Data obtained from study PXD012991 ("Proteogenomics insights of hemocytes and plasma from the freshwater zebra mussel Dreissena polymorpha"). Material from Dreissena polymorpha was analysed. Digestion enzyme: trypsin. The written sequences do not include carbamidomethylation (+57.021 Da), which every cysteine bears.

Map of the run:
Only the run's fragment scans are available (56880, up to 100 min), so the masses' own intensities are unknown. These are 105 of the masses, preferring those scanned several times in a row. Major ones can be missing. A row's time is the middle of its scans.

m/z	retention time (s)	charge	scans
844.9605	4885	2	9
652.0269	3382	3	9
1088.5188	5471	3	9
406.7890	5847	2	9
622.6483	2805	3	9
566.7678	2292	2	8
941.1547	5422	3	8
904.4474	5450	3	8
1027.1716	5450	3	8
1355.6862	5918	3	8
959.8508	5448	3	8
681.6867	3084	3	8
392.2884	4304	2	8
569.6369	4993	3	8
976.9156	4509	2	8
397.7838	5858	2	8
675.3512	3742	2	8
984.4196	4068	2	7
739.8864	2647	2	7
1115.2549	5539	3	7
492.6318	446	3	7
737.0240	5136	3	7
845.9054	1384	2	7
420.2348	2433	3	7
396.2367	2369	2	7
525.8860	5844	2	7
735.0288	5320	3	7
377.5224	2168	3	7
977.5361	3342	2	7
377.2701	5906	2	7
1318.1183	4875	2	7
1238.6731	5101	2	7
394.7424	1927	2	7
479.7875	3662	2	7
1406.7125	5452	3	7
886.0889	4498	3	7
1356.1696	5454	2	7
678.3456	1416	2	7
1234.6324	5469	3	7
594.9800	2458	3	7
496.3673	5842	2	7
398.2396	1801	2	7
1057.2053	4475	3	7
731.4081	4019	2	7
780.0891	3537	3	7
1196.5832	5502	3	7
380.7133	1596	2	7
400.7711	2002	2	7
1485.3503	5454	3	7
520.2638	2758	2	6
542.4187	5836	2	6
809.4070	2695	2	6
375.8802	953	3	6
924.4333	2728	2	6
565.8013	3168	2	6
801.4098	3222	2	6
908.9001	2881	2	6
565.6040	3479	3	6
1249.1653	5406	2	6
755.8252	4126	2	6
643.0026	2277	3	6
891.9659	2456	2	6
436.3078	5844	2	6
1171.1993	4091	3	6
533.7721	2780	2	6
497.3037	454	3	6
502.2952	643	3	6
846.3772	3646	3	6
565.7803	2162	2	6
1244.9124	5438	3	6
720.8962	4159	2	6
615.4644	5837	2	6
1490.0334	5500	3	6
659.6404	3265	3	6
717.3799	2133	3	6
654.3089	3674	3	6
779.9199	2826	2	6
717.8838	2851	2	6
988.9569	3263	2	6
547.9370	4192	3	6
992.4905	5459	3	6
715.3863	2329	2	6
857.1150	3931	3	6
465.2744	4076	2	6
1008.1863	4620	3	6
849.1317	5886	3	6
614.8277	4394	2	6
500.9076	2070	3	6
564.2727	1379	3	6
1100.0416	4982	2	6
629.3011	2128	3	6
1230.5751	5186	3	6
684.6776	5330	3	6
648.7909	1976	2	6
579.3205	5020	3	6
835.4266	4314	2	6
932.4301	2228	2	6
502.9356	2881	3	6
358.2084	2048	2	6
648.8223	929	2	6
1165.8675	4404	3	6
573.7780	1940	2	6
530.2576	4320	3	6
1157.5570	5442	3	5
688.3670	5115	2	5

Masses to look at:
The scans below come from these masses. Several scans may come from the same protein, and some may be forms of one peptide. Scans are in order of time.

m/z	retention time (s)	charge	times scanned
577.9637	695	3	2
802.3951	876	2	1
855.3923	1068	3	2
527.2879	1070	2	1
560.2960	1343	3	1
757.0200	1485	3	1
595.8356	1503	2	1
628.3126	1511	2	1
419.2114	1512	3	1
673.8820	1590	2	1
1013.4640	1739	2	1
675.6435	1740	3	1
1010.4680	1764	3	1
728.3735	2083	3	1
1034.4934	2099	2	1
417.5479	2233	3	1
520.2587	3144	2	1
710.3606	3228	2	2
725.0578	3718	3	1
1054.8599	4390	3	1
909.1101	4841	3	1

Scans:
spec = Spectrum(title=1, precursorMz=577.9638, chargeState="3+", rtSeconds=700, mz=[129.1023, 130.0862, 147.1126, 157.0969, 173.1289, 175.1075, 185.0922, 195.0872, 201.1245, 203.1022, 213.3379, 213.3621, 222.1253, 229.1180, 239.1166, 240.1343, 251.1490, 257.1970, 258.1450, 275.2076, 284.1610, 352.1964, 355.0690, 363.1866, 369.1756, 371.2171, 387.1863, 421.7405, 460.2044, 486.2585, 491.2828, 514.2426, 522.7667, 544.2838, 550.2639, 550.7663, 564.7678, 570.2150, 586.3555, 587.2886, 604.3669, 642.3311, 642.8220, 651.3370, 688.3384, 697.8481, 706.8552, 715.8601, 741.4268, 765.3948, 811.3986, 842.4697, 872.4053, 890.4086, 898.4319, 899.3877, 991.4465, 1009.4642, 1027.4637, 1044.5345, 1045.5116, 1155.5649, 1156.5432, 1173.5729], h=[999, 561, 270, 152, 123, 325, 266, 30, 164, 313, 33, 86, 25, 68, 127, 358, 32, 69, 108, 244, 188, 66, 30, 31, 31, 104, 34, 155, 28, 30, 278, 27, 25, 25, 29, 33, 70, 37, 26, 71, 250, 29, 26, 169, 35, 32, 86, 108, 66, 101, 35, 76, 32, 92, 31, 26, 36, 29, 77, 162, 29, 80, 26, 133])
Peptide call: TTVEKESDTHISEKK
Match confidence: almost certain
Source protein: 5'-AMP-activated protein kinase subunit beta-1 (DPMN_093875, A0A9D4L4X5)
Fragment matches:
m/z 129.1023: y1-H2O
m/z 130.0862: y1-NH3
m/z 147.1126: y1
m/z 173.1289: internal TV-CO
m/z 175.1075: a2
m/z 185.0922: b2-H2O
m/z 201.1245: internal TV
m/z 203.1022: b2
m/z 229.1180: internal VE
m/z 240.1343: internal EK-H2O
m/z 251.1490: internal HI
m/z 257.1970: y2-H2O
m/z 258.1450: internal EK
m/z 275.2076: y2
m/z 284.1610: b3-H2O
m/z 352.1964: internal THI
m/z 369.1756: internal EKE-H2O
m/z 371.2171: y6++
m/z 387.1863: internal EKE
m/z 421.7405: y7++
m/z 460.2044: internal KESD
m/z 486.2585: internal VEKE
m/z 491.2828: y4
m/z 522.7667: y9++
m/z 544.2838: y14+++
m/z 564.7678: b10++
m/z 586.3555: y5-H2O
m/z 587.2886: y10++
m/z 604.3669: y5
m/z 642.3311: y11-H2O++
m/z 642.8220: y11-NH3++
m/z 651.3370: y11++
m/z 706.8552: y12-H2O++
m/z 715.8601: y12++
m/z 741.4268: y6
m/z 765.3948: y13++
m/z 842.4697: y7
m/z 872.4053: b8-H2O
m/z 890.4086: b8
m/z 991.4465: b9
m/z 1044.5345: y9
m/z 1155.5649: y10-H2O
m/z 1156.5432: y10-NH3
m/z 1173.5729: y10

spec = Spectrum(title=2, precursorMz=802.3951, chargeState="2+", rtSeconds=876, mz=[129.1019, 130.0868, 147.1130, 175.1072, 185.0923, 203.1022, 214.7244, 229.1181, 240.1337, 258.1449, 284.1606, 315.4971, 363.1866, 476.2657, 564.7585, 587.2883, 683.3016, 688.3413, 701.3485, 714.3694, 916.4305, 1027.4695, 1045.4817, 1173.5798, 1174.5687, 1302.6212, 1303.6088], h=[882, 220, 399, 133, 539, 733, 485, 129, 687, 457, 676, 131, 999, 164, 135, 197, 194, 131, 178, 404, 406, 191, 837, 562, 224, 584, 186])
Compared with scan 1, the neutral mass is about 128.09 Da lighter. Shared peaks include scan 1's b2, b10++ and y1. Shifted by that mass: that scan's y4 to 363.1866 (y3 here), y5 to 476.2657 (y4 here), y7 to 714.3694 (y6 here), y9 to 916.4305 (y8 here), y10 to 1045.4817 (y9 here).
Peptide call: TTVEKESDTHISEK
Match confidence: almost certain
Source protein: 5'-AMP-activated protein kinase subunit beta-1 (DPMN_093875, A0A9D4L4X5)
Fragment matches:
m/z 129.1019: y1-H2O
m/z 130.0868: y1-NH3
m/z 147.1130: y1
m/z 175.1072: a2
m/z 185.0923: b2-H2O
m/z 203.1022: b2
m/z 229.1181: internal VE
m/z 258.1449: y2-H2O
m/z 284.1606: b3-H2O
m/z 363.1866: y3
m/z 476.2657: y4
m/z 564.7585: b10++
m/z 587.2883: y10++
m/z 688.3413: b6
m/z 701.3485: y12++
m/z 714.3694: y6
m/z 916.4305: y8
m/z 1027.4695: y9-H2O
m/z 1045.4817: y9
m/z 1173.5798: y10
m/z 1302.6212: y11

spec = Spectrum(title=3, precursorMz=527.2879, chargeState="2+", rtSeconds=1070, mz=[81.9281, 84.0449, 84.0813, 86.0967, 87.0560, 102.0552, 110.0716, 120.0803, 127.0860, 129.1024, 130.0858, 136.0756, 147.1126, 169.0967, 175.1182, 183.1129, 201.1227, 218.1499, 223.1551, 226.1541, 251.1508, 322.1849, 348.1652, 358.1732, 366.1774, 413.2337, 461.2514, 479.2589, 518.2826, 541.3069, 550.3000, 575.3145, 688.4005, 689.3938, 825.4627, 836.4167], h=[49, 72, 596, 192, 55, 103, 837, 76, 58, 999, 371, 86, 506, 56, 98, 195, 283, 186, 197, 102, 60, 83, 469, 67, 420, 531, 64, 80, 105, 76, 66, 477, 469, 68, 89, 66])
Peptide call: EVHIATNAAK
Match confidence: almost certain
Source protein: 5'-AMP-activated protein kinase subunit beta-1 (DPMN_093875, A0A9D4L4X5)
Fragment matches:
m/z 84.0449: imm(E-H2O)
m/z 84.0813: imm(K-NH3)
m/z 86.0967: imm(L/I)
m/z 87.0560: imm(N)
m/z 102.0552: a1
m/z 110.0716: imm(H)
m/z 129.1024: y1-H2O
m/z 130.0858: y1-NH3
m/z 147.1126: y1
m/z 201.1227: a2
m/z 218.1499: y2
m/z 223.1551: internal HI-CO
m/z 251.1508: internal HI
m/z 322.1849: internal HIA
m/z 348.1652: b3-H2O
m/z 358.1732: internal ATNA
m/z 366.1774: b3
m/z 413.2337: y8++
m/z 461.2514: b4-H2O
m/z 479.2589: b4
m/z 518.2826: prec-H2O++
m/z 550.3000: b5
m/z 575.3145: y6
m/z 688.4005: y7
m/z 825.4627: y8
m/z 836.4167: b8

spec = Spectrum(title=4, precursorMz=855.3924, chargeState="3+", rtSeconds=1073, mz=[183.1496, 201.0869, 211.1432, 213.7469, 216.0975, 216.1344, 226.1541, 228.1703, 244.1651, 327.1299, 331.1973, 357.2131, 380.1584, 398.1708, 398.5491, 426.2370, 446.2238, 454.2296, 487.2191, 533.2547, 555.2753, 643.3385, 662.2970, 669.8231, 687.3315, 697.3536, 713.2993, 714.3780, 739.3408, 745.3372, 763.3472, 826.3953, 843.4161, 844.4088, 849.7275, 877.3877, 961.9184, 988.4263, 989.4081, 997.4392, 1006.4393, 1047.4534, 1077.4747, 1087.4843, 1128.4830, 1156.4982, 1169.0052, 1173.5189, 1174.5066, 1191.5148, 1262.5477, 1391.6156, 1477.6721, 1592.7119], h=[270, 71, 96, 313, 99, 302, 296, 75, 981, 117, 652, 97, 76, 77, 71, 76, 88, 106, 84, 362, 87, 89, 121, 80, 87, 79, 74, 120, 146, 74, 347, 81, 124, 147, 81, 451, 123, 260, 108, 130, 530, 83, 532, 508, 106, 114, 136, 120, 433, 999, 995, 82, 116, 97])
Peptide call: KVENTAAEEDSKANAENTESDSPK
Match confidence: almost certain
Source protein: 5'-AMP-activated protein kinase subunit beta-1 (DPMN_093875, A0A9D4L4X5)
Fragment matches:
m/z 201.0869: internal AE
m/z 211.1432: b2-NH3
m/z 216.0975: internal NT
m/z 216.1344: internal SK
m/z 226.1541: y2-H2O
m/z 228.1703: b2
m/z 244.1651: y2
m/z 331.1973: y3
m/z 357.2131: b3
m/z 446.2238: y4
m/z 454.2296: b4-NH3
m/z 533.2547: y5
m/z 555.2753: b5-NH3
m/z 643.3385: b6
m/z 662.2970: y6
m/z 687.3315: b13++
m/z 697.3536: b7-NH3
m/z 714.3780: b7
m/z 739.3408: y14++
m/z 745.3372: y7-H2O
m/z 763.3472: y7
m/z 826.3953: b8-NH3
m/z 843.4161: b8
m/z 877.3877: y8
m/z 988.4263: y9-H2O
m/z 989.4081: y9-NH3
m/z 1006.4393: y9
m/z 1047.4534: y20++
m/z 1077.4747: y10
m/z 1087.4843: b10
m/z 1156.4982: b11-H2O
m/z 1169.0052: y22++
m/z 1174.5066: b11
m/z 1191.5148: y11
m/z 1262.5477: y12
m/z 1477.6721: y14
m/z 1592.7119: y15

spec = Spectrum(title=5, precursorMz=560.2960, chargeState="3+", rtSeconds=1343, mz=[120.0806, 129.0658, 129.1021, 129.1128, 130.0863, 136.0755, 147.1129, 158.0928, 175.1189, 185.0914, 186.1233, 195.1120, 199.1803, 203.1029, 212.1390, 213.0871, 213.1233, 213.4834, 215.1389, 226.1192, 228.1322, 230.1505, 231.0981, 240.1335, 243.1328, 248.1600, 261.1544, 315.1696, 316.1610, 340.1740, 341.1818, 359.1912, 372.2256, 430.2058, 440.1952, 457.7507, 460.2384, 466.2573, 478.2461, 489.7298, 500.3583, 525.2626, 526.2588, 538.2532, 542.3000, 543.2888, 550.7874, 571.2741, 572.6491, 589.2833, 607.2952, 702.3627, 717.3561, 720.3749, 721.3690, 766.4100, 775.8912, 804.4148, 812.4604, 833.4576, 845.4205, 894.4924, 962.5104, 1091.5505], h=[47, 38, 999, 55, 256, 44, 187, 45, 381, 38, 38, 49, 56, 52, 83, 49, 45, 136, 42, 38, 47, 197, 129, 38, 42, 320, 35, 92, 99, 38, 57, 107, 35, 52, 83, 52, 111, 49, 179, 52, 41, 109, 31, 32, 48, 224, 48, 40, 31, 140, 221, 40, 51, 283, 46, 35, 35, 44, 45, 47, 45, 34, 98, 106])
Peptide call: KTETKEEIIETETK
Match confidence: almost certain
Source protein: 5'-AMP-activated protein kinase subunit beta-1 (DPMN_093875, A0A9D4L4X5)
Fragment matches:
m/z 129.1021: y1-H2O
m/z 130.0863: y1-NH3
m/z 147.1129: y1
m/z 212.1390: b2-H2O
m/z 213.1233: b2-NH3
m/z 230.1505: b2
m/z 248.1600: y2
m/z 341.1818: b3-H2O
m/z 359.1912: b3
m/z 460.2384: b4
m/z 478.2461: y4
m/z 589.2833: y5-H2O
m/z 607.2952: y5
m/z 702.3627: y6-H2O
m/z 720.3749: y6
m/z 775.8912: y13++
m/z 833.4576: y7
m/z 962.5104: y8
m/z 1091.5505: y9

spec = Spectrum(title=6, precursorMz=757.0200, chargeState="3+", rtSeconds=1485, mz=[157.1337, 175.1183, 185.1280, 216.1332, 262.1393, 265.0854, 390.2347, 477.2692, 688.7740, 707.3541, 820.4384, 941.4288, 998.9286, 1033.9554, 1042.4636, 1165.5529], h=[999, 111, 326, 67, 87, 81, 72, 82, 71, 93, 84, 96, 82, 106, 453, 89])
Peptide call: AISDTNEDEKTEDITESKDK as its M+1 isotope
Match confidence: highly likely
Source protein: 5'-AMP-activated protein kinase subunit beta-1 (DPMN_093875, A0A9D4L4X5)
Fragment matches:
m/z 157.1337: a2
m/z 185.1280: b2
m/z 216.1332: internal SK
m/z 262.1393: y2
m/z 390.2347: y3
m/z 477.2692: y4
m/z 707.3541: y6
m/z 820.4384: y7
m/z 941.4288: y16++
m/z 1033.9554: y18-NH3++
m/z 1042.4636: y18++
m/z 1165.5529: y10

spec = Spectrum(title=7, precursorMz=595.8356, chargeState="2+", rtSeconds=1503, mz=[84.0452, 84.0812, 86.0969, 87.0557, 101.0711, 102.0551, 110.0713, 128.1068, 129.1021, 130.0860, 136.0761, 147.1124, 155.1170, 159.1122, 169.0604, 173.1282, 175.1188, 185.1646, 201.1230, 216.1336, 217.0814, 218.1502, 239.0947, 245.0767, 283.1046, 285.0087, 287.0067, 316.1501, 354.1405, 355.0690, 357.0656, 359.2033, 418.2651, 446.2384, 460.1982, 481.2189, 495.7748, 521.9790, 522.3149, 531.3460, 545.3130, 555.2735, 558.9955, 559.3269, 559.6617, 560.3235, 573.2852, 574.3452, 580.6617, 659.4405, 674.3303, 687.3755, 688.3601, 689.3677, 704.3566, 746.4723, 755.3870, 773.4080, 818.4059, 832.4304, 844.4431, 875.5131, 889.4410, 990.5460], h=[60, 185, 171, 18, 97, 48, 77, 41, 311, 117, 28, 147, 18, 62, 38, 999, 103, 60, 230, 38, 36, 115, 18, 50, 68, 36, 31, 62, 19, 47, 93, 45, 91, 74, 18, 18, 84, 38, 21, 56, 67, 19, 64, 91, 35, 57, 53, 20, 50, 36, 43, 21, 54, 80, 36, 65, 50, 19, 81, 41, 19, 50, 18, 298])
Peptide call: TVDESKITVAK
Match confidence: almost certain
Source protein: 5'-AMP-activated protein kinase subunit beta-1 (DPMN_093875, A0A9D4L4X5)
Fragment matches:
m/z 84.0452: imm(E-H2O)
m/z 84.0812: imm(K-NH3)
m/z 86.0969: imm(L/I)
m/z 102.0551: imm(E)
m/z 129.1021: y1-H2O
m/z 130.0860: y1-NH3
m/z 147.1124: y1
m/z 173.1282: a2
m/z 201.1230: b2
m/z 216.1336: internal SK
m/z 217.0814: internal ES
m/z 218.1502: y2
m/z 245.0767: internal DE
m/z 316.1501: b3
m/z 418.2651: y4
m/z 495.7748: y9++
m/z 531.3460: y5
m/z 545.3130: y10++
m/z 659.4405: y6
m/z 746.4723: y7
m/z 755.3870: b7-H2O
m/z 773.4080: b7
m/z 875.5131: y8
m/z 990.5460: y9

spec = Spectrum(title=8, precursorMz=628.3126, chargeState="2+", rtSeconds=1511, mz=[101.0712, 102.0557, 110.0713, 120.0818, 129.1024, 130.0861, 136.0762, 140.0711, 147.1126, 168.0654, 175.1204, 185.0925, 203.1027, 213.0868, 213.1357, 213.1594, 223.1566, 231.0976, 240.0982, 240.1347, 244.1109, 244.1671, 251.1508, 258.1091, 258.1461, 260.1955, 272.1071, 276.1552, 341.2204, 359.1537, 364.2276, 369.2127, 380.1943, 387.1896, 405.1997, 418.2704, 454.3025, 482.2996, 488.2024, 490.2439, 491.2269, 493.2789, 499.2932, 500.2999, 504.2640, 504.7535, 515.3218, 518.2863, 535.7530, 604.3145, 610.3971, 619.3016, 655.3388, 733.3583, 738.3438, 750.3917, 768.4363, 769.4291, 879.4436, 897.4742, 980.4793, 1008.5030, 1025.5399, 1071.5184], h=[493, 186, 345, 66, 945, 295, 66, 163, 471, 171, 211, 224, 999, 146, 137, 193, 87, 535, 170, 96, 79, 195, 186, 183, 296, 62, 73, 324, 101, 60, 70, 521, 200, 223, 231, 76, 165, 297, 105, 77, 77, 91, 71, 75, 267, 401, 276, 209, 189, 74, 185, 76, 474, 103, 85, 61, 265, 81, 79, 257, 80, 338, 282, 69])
Peptide call: TEQEIHIEEK
Match confidence: almost certain
Source protein: 5'-AMP-activated protein kinase subunit beta-1 (DPMN_093875, A0A9D4L4X5)
Fragment matches:
m/z 101.0712: imm(Q)
m/z 102.0557: imm(E)
m/z 110.0713: imm(H)
m/z 129.1024: y1-H2O
m/z 130.0861: y1-NH3
m/z 147.1126: y1
m/z 203.1027: a2
m/z 213.0868: b2-H2O
m/z 223.1566: internal IH-CO
m/z 231.0976: b2
m/z 240.0982: internal EQ-H2O
m/z 251.1508: internal IH
m/z 258.1091: internal EQ
m/z 258.1461: y2-H2O
m/z 276.1552: y2
m/z 359.1537: b3
m/z 380.1943: internal EIH
m/z 387.1896: y3-H2O
m/z 405.1997: y3
m/z 488.2024: b4
m/z 493.2789: internal EIHI
m/z 504.2640: y8-H2O++
m/z 504.7535: y8-NH3++
m/z 518.2863: y4
m/z 619.3016: prec-H2O++
m/z 655.3388: y5
m/z 738.3438: b6
m/z 768.4363: y6
m/z 879.4436: y7-H2O
m/z 897.4742: y7
m/z 980.4793: b8
m/z 1008.5030: y8-NH3
m/z 1025.5399: y8

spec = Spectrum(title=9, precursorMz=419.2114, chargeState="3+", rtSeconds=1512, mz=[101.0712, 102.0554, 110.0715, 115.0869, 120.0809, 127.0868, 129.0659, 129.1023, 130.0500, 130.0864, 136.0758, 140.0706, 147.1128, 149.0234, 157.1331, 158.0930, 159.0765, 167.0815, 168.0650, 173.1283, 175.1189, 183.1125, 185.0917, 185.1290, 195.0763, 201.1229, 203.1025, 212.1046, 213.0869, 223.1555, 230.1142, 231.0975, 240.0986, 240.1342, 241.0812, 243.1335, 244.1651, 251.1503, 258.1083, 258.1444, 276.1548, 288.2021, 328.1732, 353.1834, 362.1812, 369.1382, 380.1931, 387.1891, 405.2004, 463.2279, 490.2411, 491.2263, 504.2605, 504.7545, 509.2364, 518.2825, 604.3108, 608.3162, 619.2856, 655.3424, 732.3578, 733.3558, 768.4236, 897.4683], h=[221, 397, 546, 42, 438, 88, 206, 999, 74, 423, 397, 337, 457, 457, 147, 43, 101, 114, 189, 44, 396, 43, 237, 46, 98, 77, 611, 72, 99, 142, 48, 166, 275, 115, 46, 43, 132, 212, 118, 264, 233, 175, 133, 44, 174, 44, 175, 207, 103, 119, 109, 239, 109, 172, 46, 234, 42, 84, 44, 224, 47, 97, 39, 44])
Same neutral mass as scan 8, at another charge and at about the same time. Recurring here: scan 8's b2, y1, y2, y3, y4, y5, y6 and y7.
Peptide call: TEQEIHIEEK
Match confidence: almost certain
Source protein: 5'-AMP-activated protein kinase subunit beta-1 (DPMN_093875, A0A9D4L4X5)
Fragment matches:
m/z 101.0712: imm(Q)
m/z 102.0554: imm(E)
m/z 110.0715: imm(H)
m/z 129.1023: y1-H2O
m/z 130.0864: y1-NH3
m/z 147.1128: y1
m/z 203.1025: y3++
m/z 213.0869: b2-H2O
m/z 231.0975: b2
m/z 258.1444: y2-H2O
m/z 276.1548: y2
m/z 328.1732: y5++
m/z 362.1812: internal EIH-H2O
m/z 380.1931: internal EIH
m/z 387.1891: y3-H2O
m/z 405.2004: y3
m/z 504.2605: y8-H2O++
m/z 504.7545: y8-NH3++
m/z 509.2364: internal HIEE
m/z 518.2825: y4
m/z 655.3424: y5
m/z 768.4236: y6
m/z 897.4683: y7

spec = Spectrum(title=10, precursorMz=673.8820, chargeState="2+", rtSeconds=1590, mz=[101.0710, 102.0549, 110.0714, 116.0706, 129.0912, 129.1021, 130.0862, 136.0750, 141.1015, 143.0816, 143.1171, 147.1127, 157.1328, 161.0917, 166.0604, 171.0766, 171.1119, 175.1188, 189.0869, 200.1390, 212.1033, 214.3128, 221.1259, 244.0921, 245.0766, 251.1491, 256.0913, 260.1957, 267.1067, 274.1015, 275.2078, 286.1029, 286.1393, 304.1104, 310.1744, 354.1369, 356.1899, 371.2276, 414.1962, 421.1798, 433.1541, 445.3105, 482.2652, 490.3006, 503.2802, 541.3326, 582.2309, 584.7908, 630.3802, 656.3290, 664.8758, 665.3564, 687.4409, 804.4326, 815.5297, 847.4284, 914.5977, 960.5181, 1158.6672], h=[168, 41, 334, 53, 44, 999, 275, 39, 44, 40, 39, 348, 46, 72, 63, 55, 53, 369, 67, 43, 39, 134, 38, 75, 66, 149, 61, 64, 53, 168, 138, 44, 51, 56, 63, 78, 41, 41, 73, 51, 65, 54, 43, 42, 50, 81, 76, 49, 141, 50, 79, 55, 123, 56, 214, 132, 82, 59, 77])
Peptide call: STDEVKIEGLKK
Match confidence: almost certain
Source protein: 5'-AMP-activated protein kinase subunit beta-1 (DPMN_093875, A0A9D4L4X5)
Fragment matches:
m/z 102.0549: imm(E)
m/z 129.1021: y1-H2O
m/z 130.0862: y1-NH3
m/z 147.1127: y1
m/z 161.0917: a2
m/z 171.0766: b2-H2O
m/z 189.0869: b2
m/z 275.2078: y2
m/z 286.1029: b3-H2O
m/z 304.1104: b3
m/z 371.2276: internal KIE
m/z 433.1541: b4
m/z 445.3105: y4
m/z 664.8758: prec-H2O++
m/z 665.3564: prec-NH3++
m/z 687.4409: y6
m/z 815.5297: y7
m/z 914.5977: y8
m/z 1158.6672: y10

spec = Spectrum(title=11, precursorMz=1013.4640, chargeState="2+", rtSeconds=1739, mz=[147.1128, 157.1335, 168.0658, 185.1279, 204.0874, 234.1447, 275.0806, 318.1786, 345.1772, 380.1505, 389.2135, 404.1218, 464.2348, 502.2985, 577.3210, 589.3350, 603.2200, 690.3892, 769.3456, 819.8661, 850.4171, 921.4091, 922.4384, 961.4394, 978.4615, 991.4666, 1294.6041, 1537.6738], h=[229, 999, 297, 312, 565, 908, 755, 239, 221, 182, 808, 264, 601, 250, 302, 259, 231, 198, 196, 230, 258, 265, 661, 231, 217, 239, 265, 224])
Peptide call: AISDTNEDEKTEDITESK as its M+1 isotope
Match confidence: almost certain
Source protein: 5'-AMP-activated protein kinase subunit beta-1 (DPMN_093875, A0A9D4L4X5)
Fragment matches:
m/z 147.1128: y1
m/z 157.1335: a2
m/z 185.1279: b2
m/z 234.1447: y2
m/z 345.1772: y3-H2O
m/z 464.2348: y4
m/z 577.3210: y5
m/z 769.3456: y13++
m/z 819.8661: y14++
m/z 922.4384: y8
m/z 1294.6041: y11
m/z 1537.6738: y13

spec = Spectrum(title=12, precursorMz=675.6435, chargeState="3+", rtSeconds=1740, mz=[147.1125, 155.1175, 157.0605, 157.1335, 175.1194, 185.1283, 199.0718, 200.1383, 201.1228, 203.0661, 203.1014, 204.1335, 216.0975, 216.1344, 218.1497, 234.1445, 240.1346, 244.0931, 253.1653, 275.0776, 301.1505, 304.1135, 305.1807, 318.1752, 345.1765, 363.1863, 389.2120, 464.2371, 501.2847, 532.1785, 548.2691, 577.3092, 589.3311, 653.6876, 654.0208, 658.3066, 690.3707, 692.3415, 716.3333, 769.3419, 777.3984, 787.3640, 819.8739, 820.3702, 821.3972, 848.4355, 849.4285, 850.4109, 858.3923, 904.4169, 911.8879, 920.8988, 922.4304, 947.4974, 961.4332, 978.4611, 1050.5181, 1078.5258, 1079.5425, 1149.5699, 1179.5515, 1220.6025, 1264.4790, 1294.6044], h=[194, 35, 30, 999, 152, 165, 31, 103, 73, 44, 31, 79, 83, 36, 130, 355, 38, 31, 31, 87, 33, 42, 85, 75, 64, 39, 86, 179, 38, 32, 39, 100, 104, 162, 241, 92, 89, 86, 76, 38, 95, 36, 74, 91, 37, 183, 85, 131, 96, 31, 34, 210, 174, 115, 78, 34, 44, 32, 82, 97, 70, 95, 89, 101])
Peptide call: AISDTNEDEKTEDITESK
Match confidence: almost certain
Source protein: 5'-AMP-activated protein kinase subunit beta-1 (DPMN_093875, A0A9D4L4X5)
Fragment matches:
m/z 147.1125: y1
m/z 157.1335: a2
m/z 185.1283: b2
m/z 201.1228: internal IS
m/z 203.0661: internal SD
m/z 216.0975: internal TN
m/z 216.1344: y2-H2O
m/z 234.1445: y2
m/z 244.0931: internal NE
m/z 304.1135: internal SDT
m/z 345.1765: y3-H2O
m/z 363.1863: y3
m/z 464.2371: y4
m/z 577.3092: y5
m/z 692.3415: y6
m/z 769.3419: y13++
m/z 819.8739: y14++
m/z 820.3702: y14++ isotope
m/z 821.3972: y7
m/z 904.4169: y8-H2O
m/z 911.8879: y16-H2O++
m/z 920.8988: y16++
m/z 922.4304: y8
m/z 1050.5181: y9
m/z 1179.5515: y10
m/z 1294.6044: y11

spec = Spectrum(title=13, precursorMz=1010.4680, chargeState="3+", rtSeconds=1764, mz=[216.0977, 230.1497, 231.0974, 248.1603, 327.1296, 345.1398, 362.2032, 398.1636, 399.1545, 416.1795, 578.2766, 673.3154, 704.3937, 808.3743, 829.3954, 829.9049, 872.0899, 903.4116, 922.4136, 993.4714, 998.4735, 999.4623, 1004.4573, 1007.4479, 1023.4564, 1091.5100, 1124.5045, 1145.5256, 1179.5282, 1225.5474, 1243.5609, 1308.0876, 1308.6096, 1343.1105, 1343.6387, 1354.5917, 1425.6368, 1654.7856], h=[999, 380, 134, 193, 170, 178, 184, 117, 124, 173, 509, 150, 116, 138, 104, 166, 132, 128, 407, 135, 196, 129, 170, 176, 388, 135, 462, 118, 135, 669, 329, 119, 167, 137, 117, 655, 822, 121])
Peptide call: NTEAKEETIETETKAETTTNTESENTK
Match confidence: almost certain
Source protein: 5'-AMP-activated protein kinase subunit beta-1 (DPMN_093875, A0A9D4L4X5)
Fragment matches:
m/z 216.0977: b2
m/z 230.1497: y2-H2O
m/z 231.0974: internal TE
m/z 248.1603: y2
m/z 327.1296: b3-H2O
m/z 345.1398: b3
m/z 362.2032: y3
m/z 398.1636: b4-H2O
m/z 399.1545: b4-NH3
m/z 416.1795: b4
m/z 578.2766: y5
m/z 673.3154: b6
m/z 808.3743: y7
m/z 829.3954: b15-H2O++
m/z 829.9049: b15-NH3++
m/z 903.4116: b8
m/z 922.4136: y8
m/z 998.4735: b9-H2O
m/z 999.4623: b9-NH3
m/z 1004.4573: prec-H2O+++
m/z 1007.4479: y18++
m/z 1023.4564: y9
m/z 1124.5045: y10
m/z 1145.5256: b10
m/z 1225.5474: y11
m/z 1243.5609: y22++
m/z 1343.1105: y24++
m/z 1354.5917: y12
m/z 1425.6368: y13
m/z 1654.7856: y15

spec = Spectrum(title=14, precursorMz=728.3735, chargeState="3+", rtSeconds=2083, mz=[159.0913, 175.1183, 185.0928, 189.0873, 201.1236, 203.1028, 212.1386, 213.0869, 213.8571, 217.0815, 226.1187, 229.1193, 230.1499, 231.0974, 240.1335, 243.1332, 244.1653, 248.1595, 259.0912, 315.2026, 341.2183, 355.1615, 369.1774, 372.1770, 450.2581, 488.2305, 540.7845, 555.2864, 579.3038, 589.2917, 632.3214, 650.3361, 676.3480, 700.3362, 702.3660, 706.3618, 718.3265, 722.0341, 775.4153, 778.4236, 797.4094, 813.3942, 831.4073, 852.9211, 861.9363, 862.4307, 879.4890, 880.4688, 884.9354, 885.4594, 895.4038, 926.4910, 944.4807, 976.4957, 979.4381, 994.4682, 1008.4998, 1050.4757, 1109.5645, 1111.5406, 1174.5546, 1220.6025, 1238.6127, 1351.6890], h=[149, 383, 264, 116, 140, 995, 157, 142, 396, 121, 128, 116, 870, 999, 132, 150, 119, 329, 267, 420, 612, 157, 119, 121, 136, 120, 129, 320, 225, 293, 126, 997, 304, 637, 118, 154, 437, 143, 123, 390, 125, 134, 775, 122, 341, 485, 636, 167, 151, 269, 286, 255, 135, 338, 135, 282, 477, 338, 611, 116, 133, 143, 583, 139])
Peptide call: TETKEEIIETETKAETTTK as its M+1 isotope
Match confidence: almost certain
Source protein: 5'-AMP-activated protein kinase subunit beta-1 (DPMN_093875, A0A9D4L4X5)
Fragment matches:
m/z 203.1028: a2
m/z 213.0869: b2-H2O
m/z 230.1499: y2-H2O
m/z 231.0974: b2
m/z 243.1332: internal EI
m/z 248.1595: y2
m/z 259.0912: internal EE
m/z 372.1770: internal EEI
m/z 450.2581: y4
m/z 488.2305: internal ETKE
m/z 555.2864: y10++
m/z 579.3038: y5
m/z 589.2917: b5
m/z 632.3214: y6-H2O
m/z 650.3361: y6
m/z 676.3480: y12++
m/z 718.3265: b6
m/z 722.0341: prec-H2O+++
m/z 778.4236: y7
m/z 797.4094: y14++
m/z 813.3942: b7-H2O
m/z 831.4073: b7
m/z 852.9211: y15-H2O++
m/z 861.9363: y15++
m/z 862.4307: y15++ isotope
m/z 879.4890: y8
m/z 926.4910: b8-H2O
m/z 944.4807: b8
m/z 976.4957: y17++
m/z 1109.5645: y10
m/z 1220.6025: y11-H2O
m/z 1238.6127: y11
m/z 1351.6890: y12

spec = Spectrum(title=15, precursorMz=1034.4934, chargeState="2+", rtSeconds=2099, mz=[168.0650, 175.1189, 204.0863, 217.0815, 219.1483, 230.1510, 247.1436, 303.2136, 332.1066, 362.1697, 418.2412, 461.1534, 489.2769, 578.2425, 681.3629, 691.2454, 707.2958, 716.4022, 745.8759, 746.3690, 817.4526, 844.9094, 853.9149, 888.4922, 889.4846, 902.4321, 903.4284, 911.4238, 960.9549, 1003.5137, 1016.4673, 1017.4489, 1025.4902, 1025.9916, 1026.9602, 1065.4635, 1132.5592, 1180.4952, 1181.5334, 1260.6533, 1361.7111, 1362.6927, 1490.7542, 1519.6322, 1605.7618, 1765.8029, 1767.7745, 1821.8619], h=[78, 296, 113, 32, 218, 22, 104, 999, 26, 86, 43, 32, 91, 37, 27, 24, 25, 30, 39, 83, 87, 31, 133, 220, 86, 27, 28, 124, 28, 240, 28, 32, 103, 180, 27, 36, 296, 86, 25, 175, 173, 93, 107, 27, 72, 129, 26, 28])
Peptide call: FVDTDETKEDATNIADKR
Match confidence: almost certain
Source protein: 5'-AMP-activated protein kinase subunit beta-1 (DPMN_093875, A0A9D4L4X5)
Fragment matches:
m/z 175.1189: y1
m/z 217.0815: internal DT
m/z 219.1483: a2
m/z 230.1510: internal TK
m/z 247.1436: b2
m/z 303.2136: y2
m/z 332.1066: internal DTD
m/z 362.1697: b3
m/z 418.2412: y3
m/z 461.1534: internal DTDE
m/z 489.2769: y4
m/z 578.2425: b5
m/z 681.3629: y12++
m/z 707.2958: b6
m/z 716.4022: y6
m/z 745.8759: y13++
m/z 817.4526: y7
m/z 844.9094: y15-H2O++
m/z 853.9149: y15++
m/z 888.4922: y8
m/z 902.4321: y16-H2O++
m/z 911.4238: y16++
m/z 960.9549: y17++
m/z 1003.5137: y9
m/z 1025.4902: prec-H2O++
m/z 1025.9916: prec-NH3++
m/z 1065.4635: b9
m/z 1132.5592: y10
m/z 1180.4952: b10
m/z 1260.6533: y11
m/z 1361.7111: y12
m/z 1490.7542: y13
m/z 1605.7618: y14
m/z 1765.8029: b16
m/z 1821.8619: y16

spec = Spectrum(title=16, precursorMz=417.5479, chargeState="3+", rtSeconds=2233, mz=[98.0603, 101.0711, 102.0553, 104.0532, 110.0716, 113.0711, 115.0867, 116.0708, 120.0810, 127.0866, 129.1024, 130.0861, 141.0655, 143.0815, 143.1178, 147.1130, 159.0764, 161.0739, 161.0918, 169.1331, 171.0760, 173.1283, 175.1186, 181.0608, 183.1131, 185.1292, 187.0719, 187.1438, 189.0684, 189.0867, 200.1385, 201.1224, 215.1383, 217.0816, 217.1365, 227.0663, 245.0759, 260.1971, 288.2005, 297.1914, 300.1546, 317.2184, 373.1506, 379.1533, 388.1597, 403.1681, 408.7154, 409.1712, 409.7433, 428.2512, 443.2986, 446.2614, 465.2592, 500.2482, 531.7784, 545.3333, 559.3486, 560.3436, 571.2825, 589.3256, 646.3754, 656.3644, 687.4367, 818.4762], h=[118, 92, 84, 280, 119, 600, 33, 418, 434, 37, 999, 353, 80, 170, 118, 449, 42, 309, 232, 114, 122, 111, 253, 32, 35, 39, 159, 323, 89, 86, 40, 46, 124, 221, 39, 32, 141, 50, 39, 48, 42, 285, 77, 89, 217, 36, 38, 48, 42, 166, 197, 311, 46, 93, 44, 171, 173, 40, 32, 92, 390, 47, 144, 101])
Peptide call: STDEMKIEGLK
Match confidence: almost certain
Source protein: 5'-AMP-activated protein kinase subunit beta-1 (DPMN_093875, A0A9D4L4X5)
Fragment matches:
m/z 102.0553: imm(E)
m/z 104.0532: imm(M)
m/z 129.1024: y1-H2O
m/z 130.0861: y1-NH3
m/z 147.1130: y1
m/z 161.0918: a2
m/z 171.0760: b2-H2O
m/z 189.0867: b2
m/z 260.1971: y2
m/z 300.1546: internal IEG
m/z 317.2184: y3
m/z 409.7433: y7++
m/z 428.2512: y4-H2O
m/z 446.2614: y4
m/z 465.2592: y8-H2O++
m/z 531.7784: y9++
m/z 559.3486: y5
m/z 687.4367: y6
m/z 818.4762: y7

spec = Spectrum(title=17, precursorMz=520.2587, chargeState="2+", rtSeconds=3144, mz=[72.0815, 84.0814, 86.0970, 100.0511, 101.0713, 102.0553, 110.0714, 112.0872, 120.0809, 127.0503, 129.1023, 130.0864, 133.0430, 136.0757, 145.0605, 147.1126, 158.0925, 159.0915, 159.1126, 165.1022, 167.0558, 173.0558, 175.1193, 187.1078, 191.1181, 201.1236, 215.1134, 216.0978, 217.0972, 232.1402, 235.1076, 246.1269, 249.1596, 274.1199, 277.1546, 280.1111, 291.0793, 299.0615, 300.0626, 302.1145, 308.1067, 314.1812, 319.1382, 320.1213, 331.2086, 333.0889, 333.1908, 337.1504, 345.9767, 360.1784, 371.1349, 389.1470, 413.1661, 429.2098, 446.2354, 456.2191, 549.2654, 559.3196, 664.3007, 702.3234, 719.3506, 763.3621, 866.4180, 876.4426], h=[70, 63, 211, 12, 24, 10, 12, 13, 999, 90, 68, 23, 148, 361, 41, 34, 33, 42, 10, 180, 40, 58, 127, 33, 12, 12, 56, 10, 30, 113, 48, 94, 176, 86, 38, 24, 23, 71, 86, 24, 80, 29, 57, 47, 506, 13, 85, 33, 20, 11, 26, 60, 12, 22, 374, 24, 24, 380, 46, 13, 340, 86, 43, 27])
Peptide call: YLVDSEWK
Match confidence: almost certain
Source protein: 5'-AMP-activated protein kinase subunit beta-1 (DPMN_093875, A0A9D4L4X5)
Fragment matches:
m/z 72.0815: imm(V)
m/z 84.0814: imm(K-NH3)
m/z 86.0970: imm(L/I)
m/z 102.0553: imm(E)
m/z 129.1023: y1-H2O
m/z 130.0864: y1-NH3
m/z 136.0757: imm(Y)
m/z 147.1126: y1
m/z 159.0915: imm(W)
m/z 249.1596: a2
m/z 277.1546: b2
m/z 333.1908: y2
m/z 549.2654: y4
m/z 763.3621: y6
m/z 876.4426: y7
Likely co-fragmented peptide: GDFCIDVGR/2 at m/z 519.74, with b2 173.0558, y1 175.1193, y2 232.1402, b3 320.1213, y3 331.2086, y4 446.2354, y5 559.3196, y6 719.3506, y7 866.4180

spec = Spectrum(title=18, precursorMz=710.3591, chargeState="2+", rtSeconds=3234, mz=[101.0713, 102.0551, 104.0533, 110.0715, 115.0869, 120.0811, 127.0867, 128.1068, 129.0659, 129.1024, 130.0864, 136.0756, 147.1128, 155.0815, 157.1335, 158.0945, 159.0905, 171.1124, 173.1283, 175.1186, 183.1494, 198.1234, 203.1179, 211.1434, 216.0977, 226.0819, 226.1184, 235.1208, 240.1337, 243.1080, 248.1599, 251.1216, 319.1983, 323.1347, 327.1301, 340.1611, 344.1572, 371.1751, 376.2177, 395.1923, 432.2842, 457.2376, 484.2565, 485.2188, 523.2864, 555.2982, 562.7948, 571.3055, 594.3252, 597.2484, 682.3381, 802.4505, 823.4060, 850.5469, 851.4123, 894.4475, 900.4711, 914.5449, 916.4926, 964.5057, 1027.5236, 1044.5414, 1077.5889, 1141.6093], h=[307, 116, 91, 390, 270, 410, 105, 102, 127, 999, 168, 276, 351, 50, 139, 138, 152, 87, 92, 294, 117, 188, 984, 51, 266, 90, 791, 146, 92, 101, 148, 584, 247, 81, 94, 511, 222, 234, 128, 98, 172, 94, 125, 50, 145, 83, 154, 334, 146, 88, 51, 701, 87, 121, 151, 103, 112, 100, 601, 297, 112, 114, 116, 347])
Peptide call: FMPQNPCIIATK
Match confidence: almost certain
Source protein: Histone-binding protein RBBP4-like N-terminal domain-containing protein (DPMN_054108, A0A9D4CNW6)
Fragment matches:
m/z 101.0713: imm(Q)
m/z 104.0533: imm(M)
m/z 120.0811: imm(F)
m/z 129.1024: y1-H2O
m/z 130.0864: y1-NH3
m/z 147.1128: y1
m/z 248.1599: y2
m/z 251.1216: a2
m/z 319.1983: y3
m/z 340.1611: internal PQN
m/z 371.1751: internal PCI
m/z 432.2842: y4
m/z 484.2565: internal PCII
m/z 485.2188: internal NPCI
m/z 555.2982: internal PCIIA
m/z 562.7948: y10-NH3++
m/z 571.3055: y10++
m/z 597.2484: internal PQNPC
m/z 802.4505: y7
m/z 916.4926: y8
m/z 1027.5236: y9-NH3
m/z 1044.5414: y9
m/z 1141.6093: y10

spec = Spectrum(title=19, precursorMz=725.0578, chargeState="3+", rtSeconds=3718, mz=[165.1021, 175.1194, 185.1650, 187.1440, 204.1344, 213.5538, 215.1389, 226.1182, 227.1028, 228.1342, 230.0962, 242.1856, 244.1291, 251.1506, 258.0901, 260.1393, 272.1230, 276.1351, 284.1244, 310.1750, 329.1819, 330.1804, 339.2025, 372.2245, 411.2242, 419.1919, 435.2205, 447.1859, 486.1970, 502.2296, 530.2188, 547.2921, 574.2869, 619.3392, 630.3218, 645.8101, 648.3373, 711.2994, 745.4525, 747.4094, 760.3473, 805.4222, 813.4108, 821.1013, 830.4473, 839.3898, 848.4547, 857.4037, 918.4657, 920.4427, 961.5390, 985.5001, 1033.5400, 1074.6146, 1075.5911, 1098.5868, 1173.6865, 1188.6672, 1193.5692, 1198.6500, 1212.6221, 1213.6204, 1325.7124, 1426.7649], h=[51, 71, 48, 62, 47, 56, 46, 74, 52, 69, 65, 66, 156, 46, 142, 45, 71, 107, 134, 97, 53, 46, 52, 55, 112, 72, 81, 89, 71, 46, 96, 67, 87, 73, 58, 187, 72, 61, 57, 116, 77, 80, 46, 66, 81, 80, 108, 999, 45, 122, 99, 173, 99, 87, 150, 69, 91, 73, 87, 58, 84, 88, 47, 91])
Peptide call: KDGVFTVTLNLKPGEYTYK
Match confidence: almost certain
Source protein: 5'-AMP-activated protein kinase subunit beta-1 (DPMN_093875, A0A9D4L4X5)
Fragment matches:
m/z 187.1440: internal TL-CO
m/z 215.1389: internal TL
m/z 226.1182: b2-H2O
m/z 227.1028: b2-NH3
m/z 228.1342: internal LN
m/z 242.1856: internal LK
m/z 244.1291: b2
m/z 272.1230: internal DGV
m/z 284.1244: b3-NH3
m/z 310.1750: y2
m/z 329.1819: internal TLN
m/z 411.2242: y3
m/z 419.1919: internal DGVF
m/z 447.1859: internal PGEY
m/z 547.2921: b5
m/z 574.2869: y4
m/z 630.3218: b6-H2O
m/z 648.3373: b6
m/z 711.2994: internal PGEYTY
m/z 747.4094: b7
m/z 760.3473: y6
m/z 805.4222: y14-NH3++
m/z 830.4473: b8-H2O
m/z 839.3898: y7-H2O
m/z 848.4547: b8
m/z 857.4037: y7
m/z 961.5390: b9
m/z 985.5001: y8
m/z 1075.5911: b10
m/z 1098.5868: y9
m/z 1188.6672: b11
m/z 1212.6221: y10
m/z 1213.6204: y10 isotope
m/z 1325.7124: y11
m/z 1426.7649: y12

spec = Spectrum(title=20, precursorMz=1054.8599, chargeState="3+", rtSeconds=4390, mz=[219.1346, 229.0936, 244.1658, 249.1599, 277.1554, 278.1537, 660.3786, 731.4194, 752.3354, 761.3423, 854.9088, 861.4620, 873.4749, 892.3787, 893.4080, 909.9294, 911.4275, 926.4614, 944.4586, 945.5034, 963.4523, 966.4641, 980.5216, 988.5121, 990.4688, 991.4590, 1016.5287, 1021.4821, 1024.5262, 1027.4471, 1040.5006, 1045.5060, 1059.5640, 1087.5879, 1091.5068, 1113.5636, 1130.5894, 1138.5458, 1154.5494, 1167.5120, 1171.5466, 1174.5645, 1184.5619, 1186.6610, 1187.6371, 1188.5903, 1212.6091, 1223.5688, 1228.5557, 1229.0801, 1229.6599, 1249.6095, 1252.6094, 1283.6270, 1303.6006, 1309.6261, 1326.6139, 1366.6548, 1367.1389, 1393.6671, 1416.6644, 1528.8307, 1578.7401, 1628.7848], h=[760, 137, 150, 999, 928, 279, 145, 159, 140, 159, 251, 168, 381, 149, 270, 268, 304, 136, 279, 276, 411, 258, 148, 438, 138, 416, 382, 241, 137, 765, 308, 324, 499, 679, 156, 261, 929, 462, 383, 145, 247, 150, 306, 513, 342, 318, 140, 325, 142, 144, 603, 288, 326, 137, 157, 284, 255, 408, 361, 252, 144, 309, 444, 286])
Peptide call: YLVDSEWKLDSNQPTKADGAGVENNVITV
Match confidence: highly likely
Source protein: 5'-AMP-activated protein kinase subunit beta-1 (DPMN_093875, A0A9D4L4X5)
Fragment matches:
m/z 219.1346: y2
m/z 249.1599: a2
m/z 277.1554: b2
m/z 893.4080: b7
m/z 944.4586: b16-NH3++
m/z 1138.5458: b21++
m/z 1249.6095: b10
m/z 1252.6094: b23++
m/z 1309.6261: b24++
m/z 1366.6548: b25++
m/z 1578.7401: b13

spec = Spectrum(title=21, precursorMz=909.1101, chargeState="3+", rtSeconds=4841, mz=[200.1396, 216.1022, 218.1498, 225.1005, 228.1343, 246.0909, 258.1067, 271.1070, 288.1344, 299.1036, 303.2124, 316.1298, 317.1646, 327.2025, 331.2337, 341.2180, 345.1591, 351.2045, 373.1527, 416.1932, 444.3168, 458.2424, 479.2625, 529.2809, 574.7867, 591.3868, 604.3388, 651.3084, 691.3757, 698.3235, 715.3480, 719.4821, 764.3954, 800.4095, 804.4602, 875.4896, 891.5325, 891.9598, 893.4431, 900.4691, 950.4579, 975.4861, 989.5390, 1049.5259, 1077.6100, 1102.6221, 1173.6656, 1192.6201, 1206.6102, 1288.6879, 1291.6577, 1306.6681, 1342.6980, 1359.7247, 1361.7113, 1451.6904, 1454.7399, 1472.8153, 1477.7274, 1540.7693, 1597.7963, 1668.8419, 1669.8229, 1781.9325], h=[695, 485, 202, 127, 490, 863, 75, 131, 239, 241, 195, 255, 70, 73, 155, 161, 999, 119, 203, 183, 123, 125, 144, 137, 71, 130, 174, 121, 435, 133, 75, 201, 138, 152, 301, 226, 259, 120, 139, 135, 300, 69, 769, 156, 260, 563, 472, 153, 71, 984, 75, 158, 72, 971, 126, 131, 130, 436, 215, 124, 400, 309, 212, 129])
Peptide call: WEGAASDVQLAGSFNDWGDKFLLAK
Match confidence: almost certain
Source protein: 5'-AMP-activated protein kinase subunit beta-1 (DPMN_093875, A0A9D4L4X5)
Fragment matches:
m/z 200.1396: y2-H2O
m/z 218.1498: y2
m/z 258.1067: internal EGA
m/z 288.1344: a2
m/z 316.1298: b2
m/z 331.2337: y3
m/z 341.2180: internal VQL
m/z 345.1591: a3
m/z 373.1527: b3
m/z 444.3168: y4
m/z 591.3868: y5
m/z 719.4821: y6
m/z 891.5325: y8
m/z 1077.6100: y9
m/z 1192.6201: y10
m/z 1288.6879: y11-H2O
m/z 1306.6681: y11
m/z 1540.7693: y13
m/z 1597.7963: y14
m/z 1668.8419: y15
m/z 1781.9325: y16

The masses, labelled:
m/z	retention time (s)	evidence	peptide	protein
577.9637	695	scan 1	TTVEKESDTHISEKK	5'-AMP-activated protein kinase subunit beta-1 (A0A9D4L4X5)
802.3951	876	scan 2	TTVEKESDTHISEK	5'-AMP-activated protein kinase subunit beta-1 (A0A9D4L4X5)
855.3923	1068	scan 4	KVENTAAEEDSKANAENTESDSPK	5'-AMP-activated protein kinase subunit beta-1 (A0A9D4L4X5)
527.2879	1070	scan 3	EVHIATNAAK	5'-AMP-activated protein kinase subunit beta-1 (A0A9D4L4X5)
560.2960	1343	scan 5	KTETKEEIIETETK	5'-AMP-activated protein kinase subunit beta-1 (A0A9D4L4X5)
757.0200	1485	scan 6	AISDTNEDEKTEDITESKDK as its M+1 isotope	5'-AMP-activated protein kinase subunit beta-1 (A0A9D4L4X5)
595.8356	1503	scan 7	TVDESKITVAK	5'-AMP-activated protein kinase subunit beta-1 (A0A9D4L4X5)
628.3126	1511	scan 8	TEQEIHIEEK	5'-AMP-activated protein kinase subunit beta-1 (A0A9D4L4X5)
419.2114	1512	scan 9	TEQEIHIEEK	5'-AMP-activated protein kinase subunit beta-1 (A0A9D4L4X5)
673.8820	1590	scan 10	STDEVKIEGLKK	5'-AMP-activated protein kinase subunit beta-1 (A0A9D4L4X5)
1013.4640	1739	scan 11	AISDTNEDEKTEDITESK as its M+1 isotope	5'-AMP-activated protein kinase subunit beta-1 (A0A9D4L4X5)
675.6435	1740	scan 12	AISDTNEDEKTEDITESK	5'-AMP-activated protein kinase subunit beta-1 (A0A9D4L4X5)
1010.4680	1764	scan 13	NTEAKEETIETETKAETTTNTESENTK	5'-AMP-activated protein kinase subunit beta-1 (A0A9D4L4X5)
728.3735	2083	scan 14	TETKEEIIETETKAETTTK as its M+1 isotope	5'-AMP-activated protein kinase subunit beta-1 (A0A9D4L4X5)
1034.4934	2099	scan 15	FVDTDETKEDATNIADKR	5'-AMP-activated protein kinase subunit beta-1 (A0A9D4L4X5)
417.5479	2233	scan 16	STDEMKIEGLK	5'-AMP-activated protein kinase subunit beta-1 (A0A9D4L4X5)
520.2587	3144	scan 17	YLVDSEWK	5'-AMP-activated protein kinase subunit beta-1 (A0A9D4L4X5)
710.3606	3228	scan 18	FMPQNPCIIATK	Histone-binding protein RBBP4-like N-terminal domain-containing protein (A0A9D4CNW6)
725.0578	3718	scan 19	KDGVFTVTLNLKPGEYTYK	5'-AMP-activated protein kinase subunit beta-1 (A0A9D4L4X5)
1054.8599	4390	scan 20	YLVDSEWKLDSNQPTKADGAGVENNVITV	5'-AMP-activated protein kinase subunit beta-1 (A0A9D4L4X5)
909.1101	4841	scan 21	WEGAASDVQLAGSFNDWGDKFLLAK	5'-AMP-activated protein kinase subunit beta-1 (A0A9D4L4X5)

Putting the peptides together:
- Scans 1, 2, 3, 4, 5, 6, 7, 8, 9, 10, 11, 12, 13, 14, 15, 16, 17, 19, 20 and 21: 18 peptides of 5'-AMP-activated protein kinase subunit beta-1 (DPMN_093875, A0A9D4L4X5). These scans cover residues 59-82, 118-155, 172-202, 221-235, 299-308, 322-349, 357-376, 392-402 and 406-478 of its 478 residues.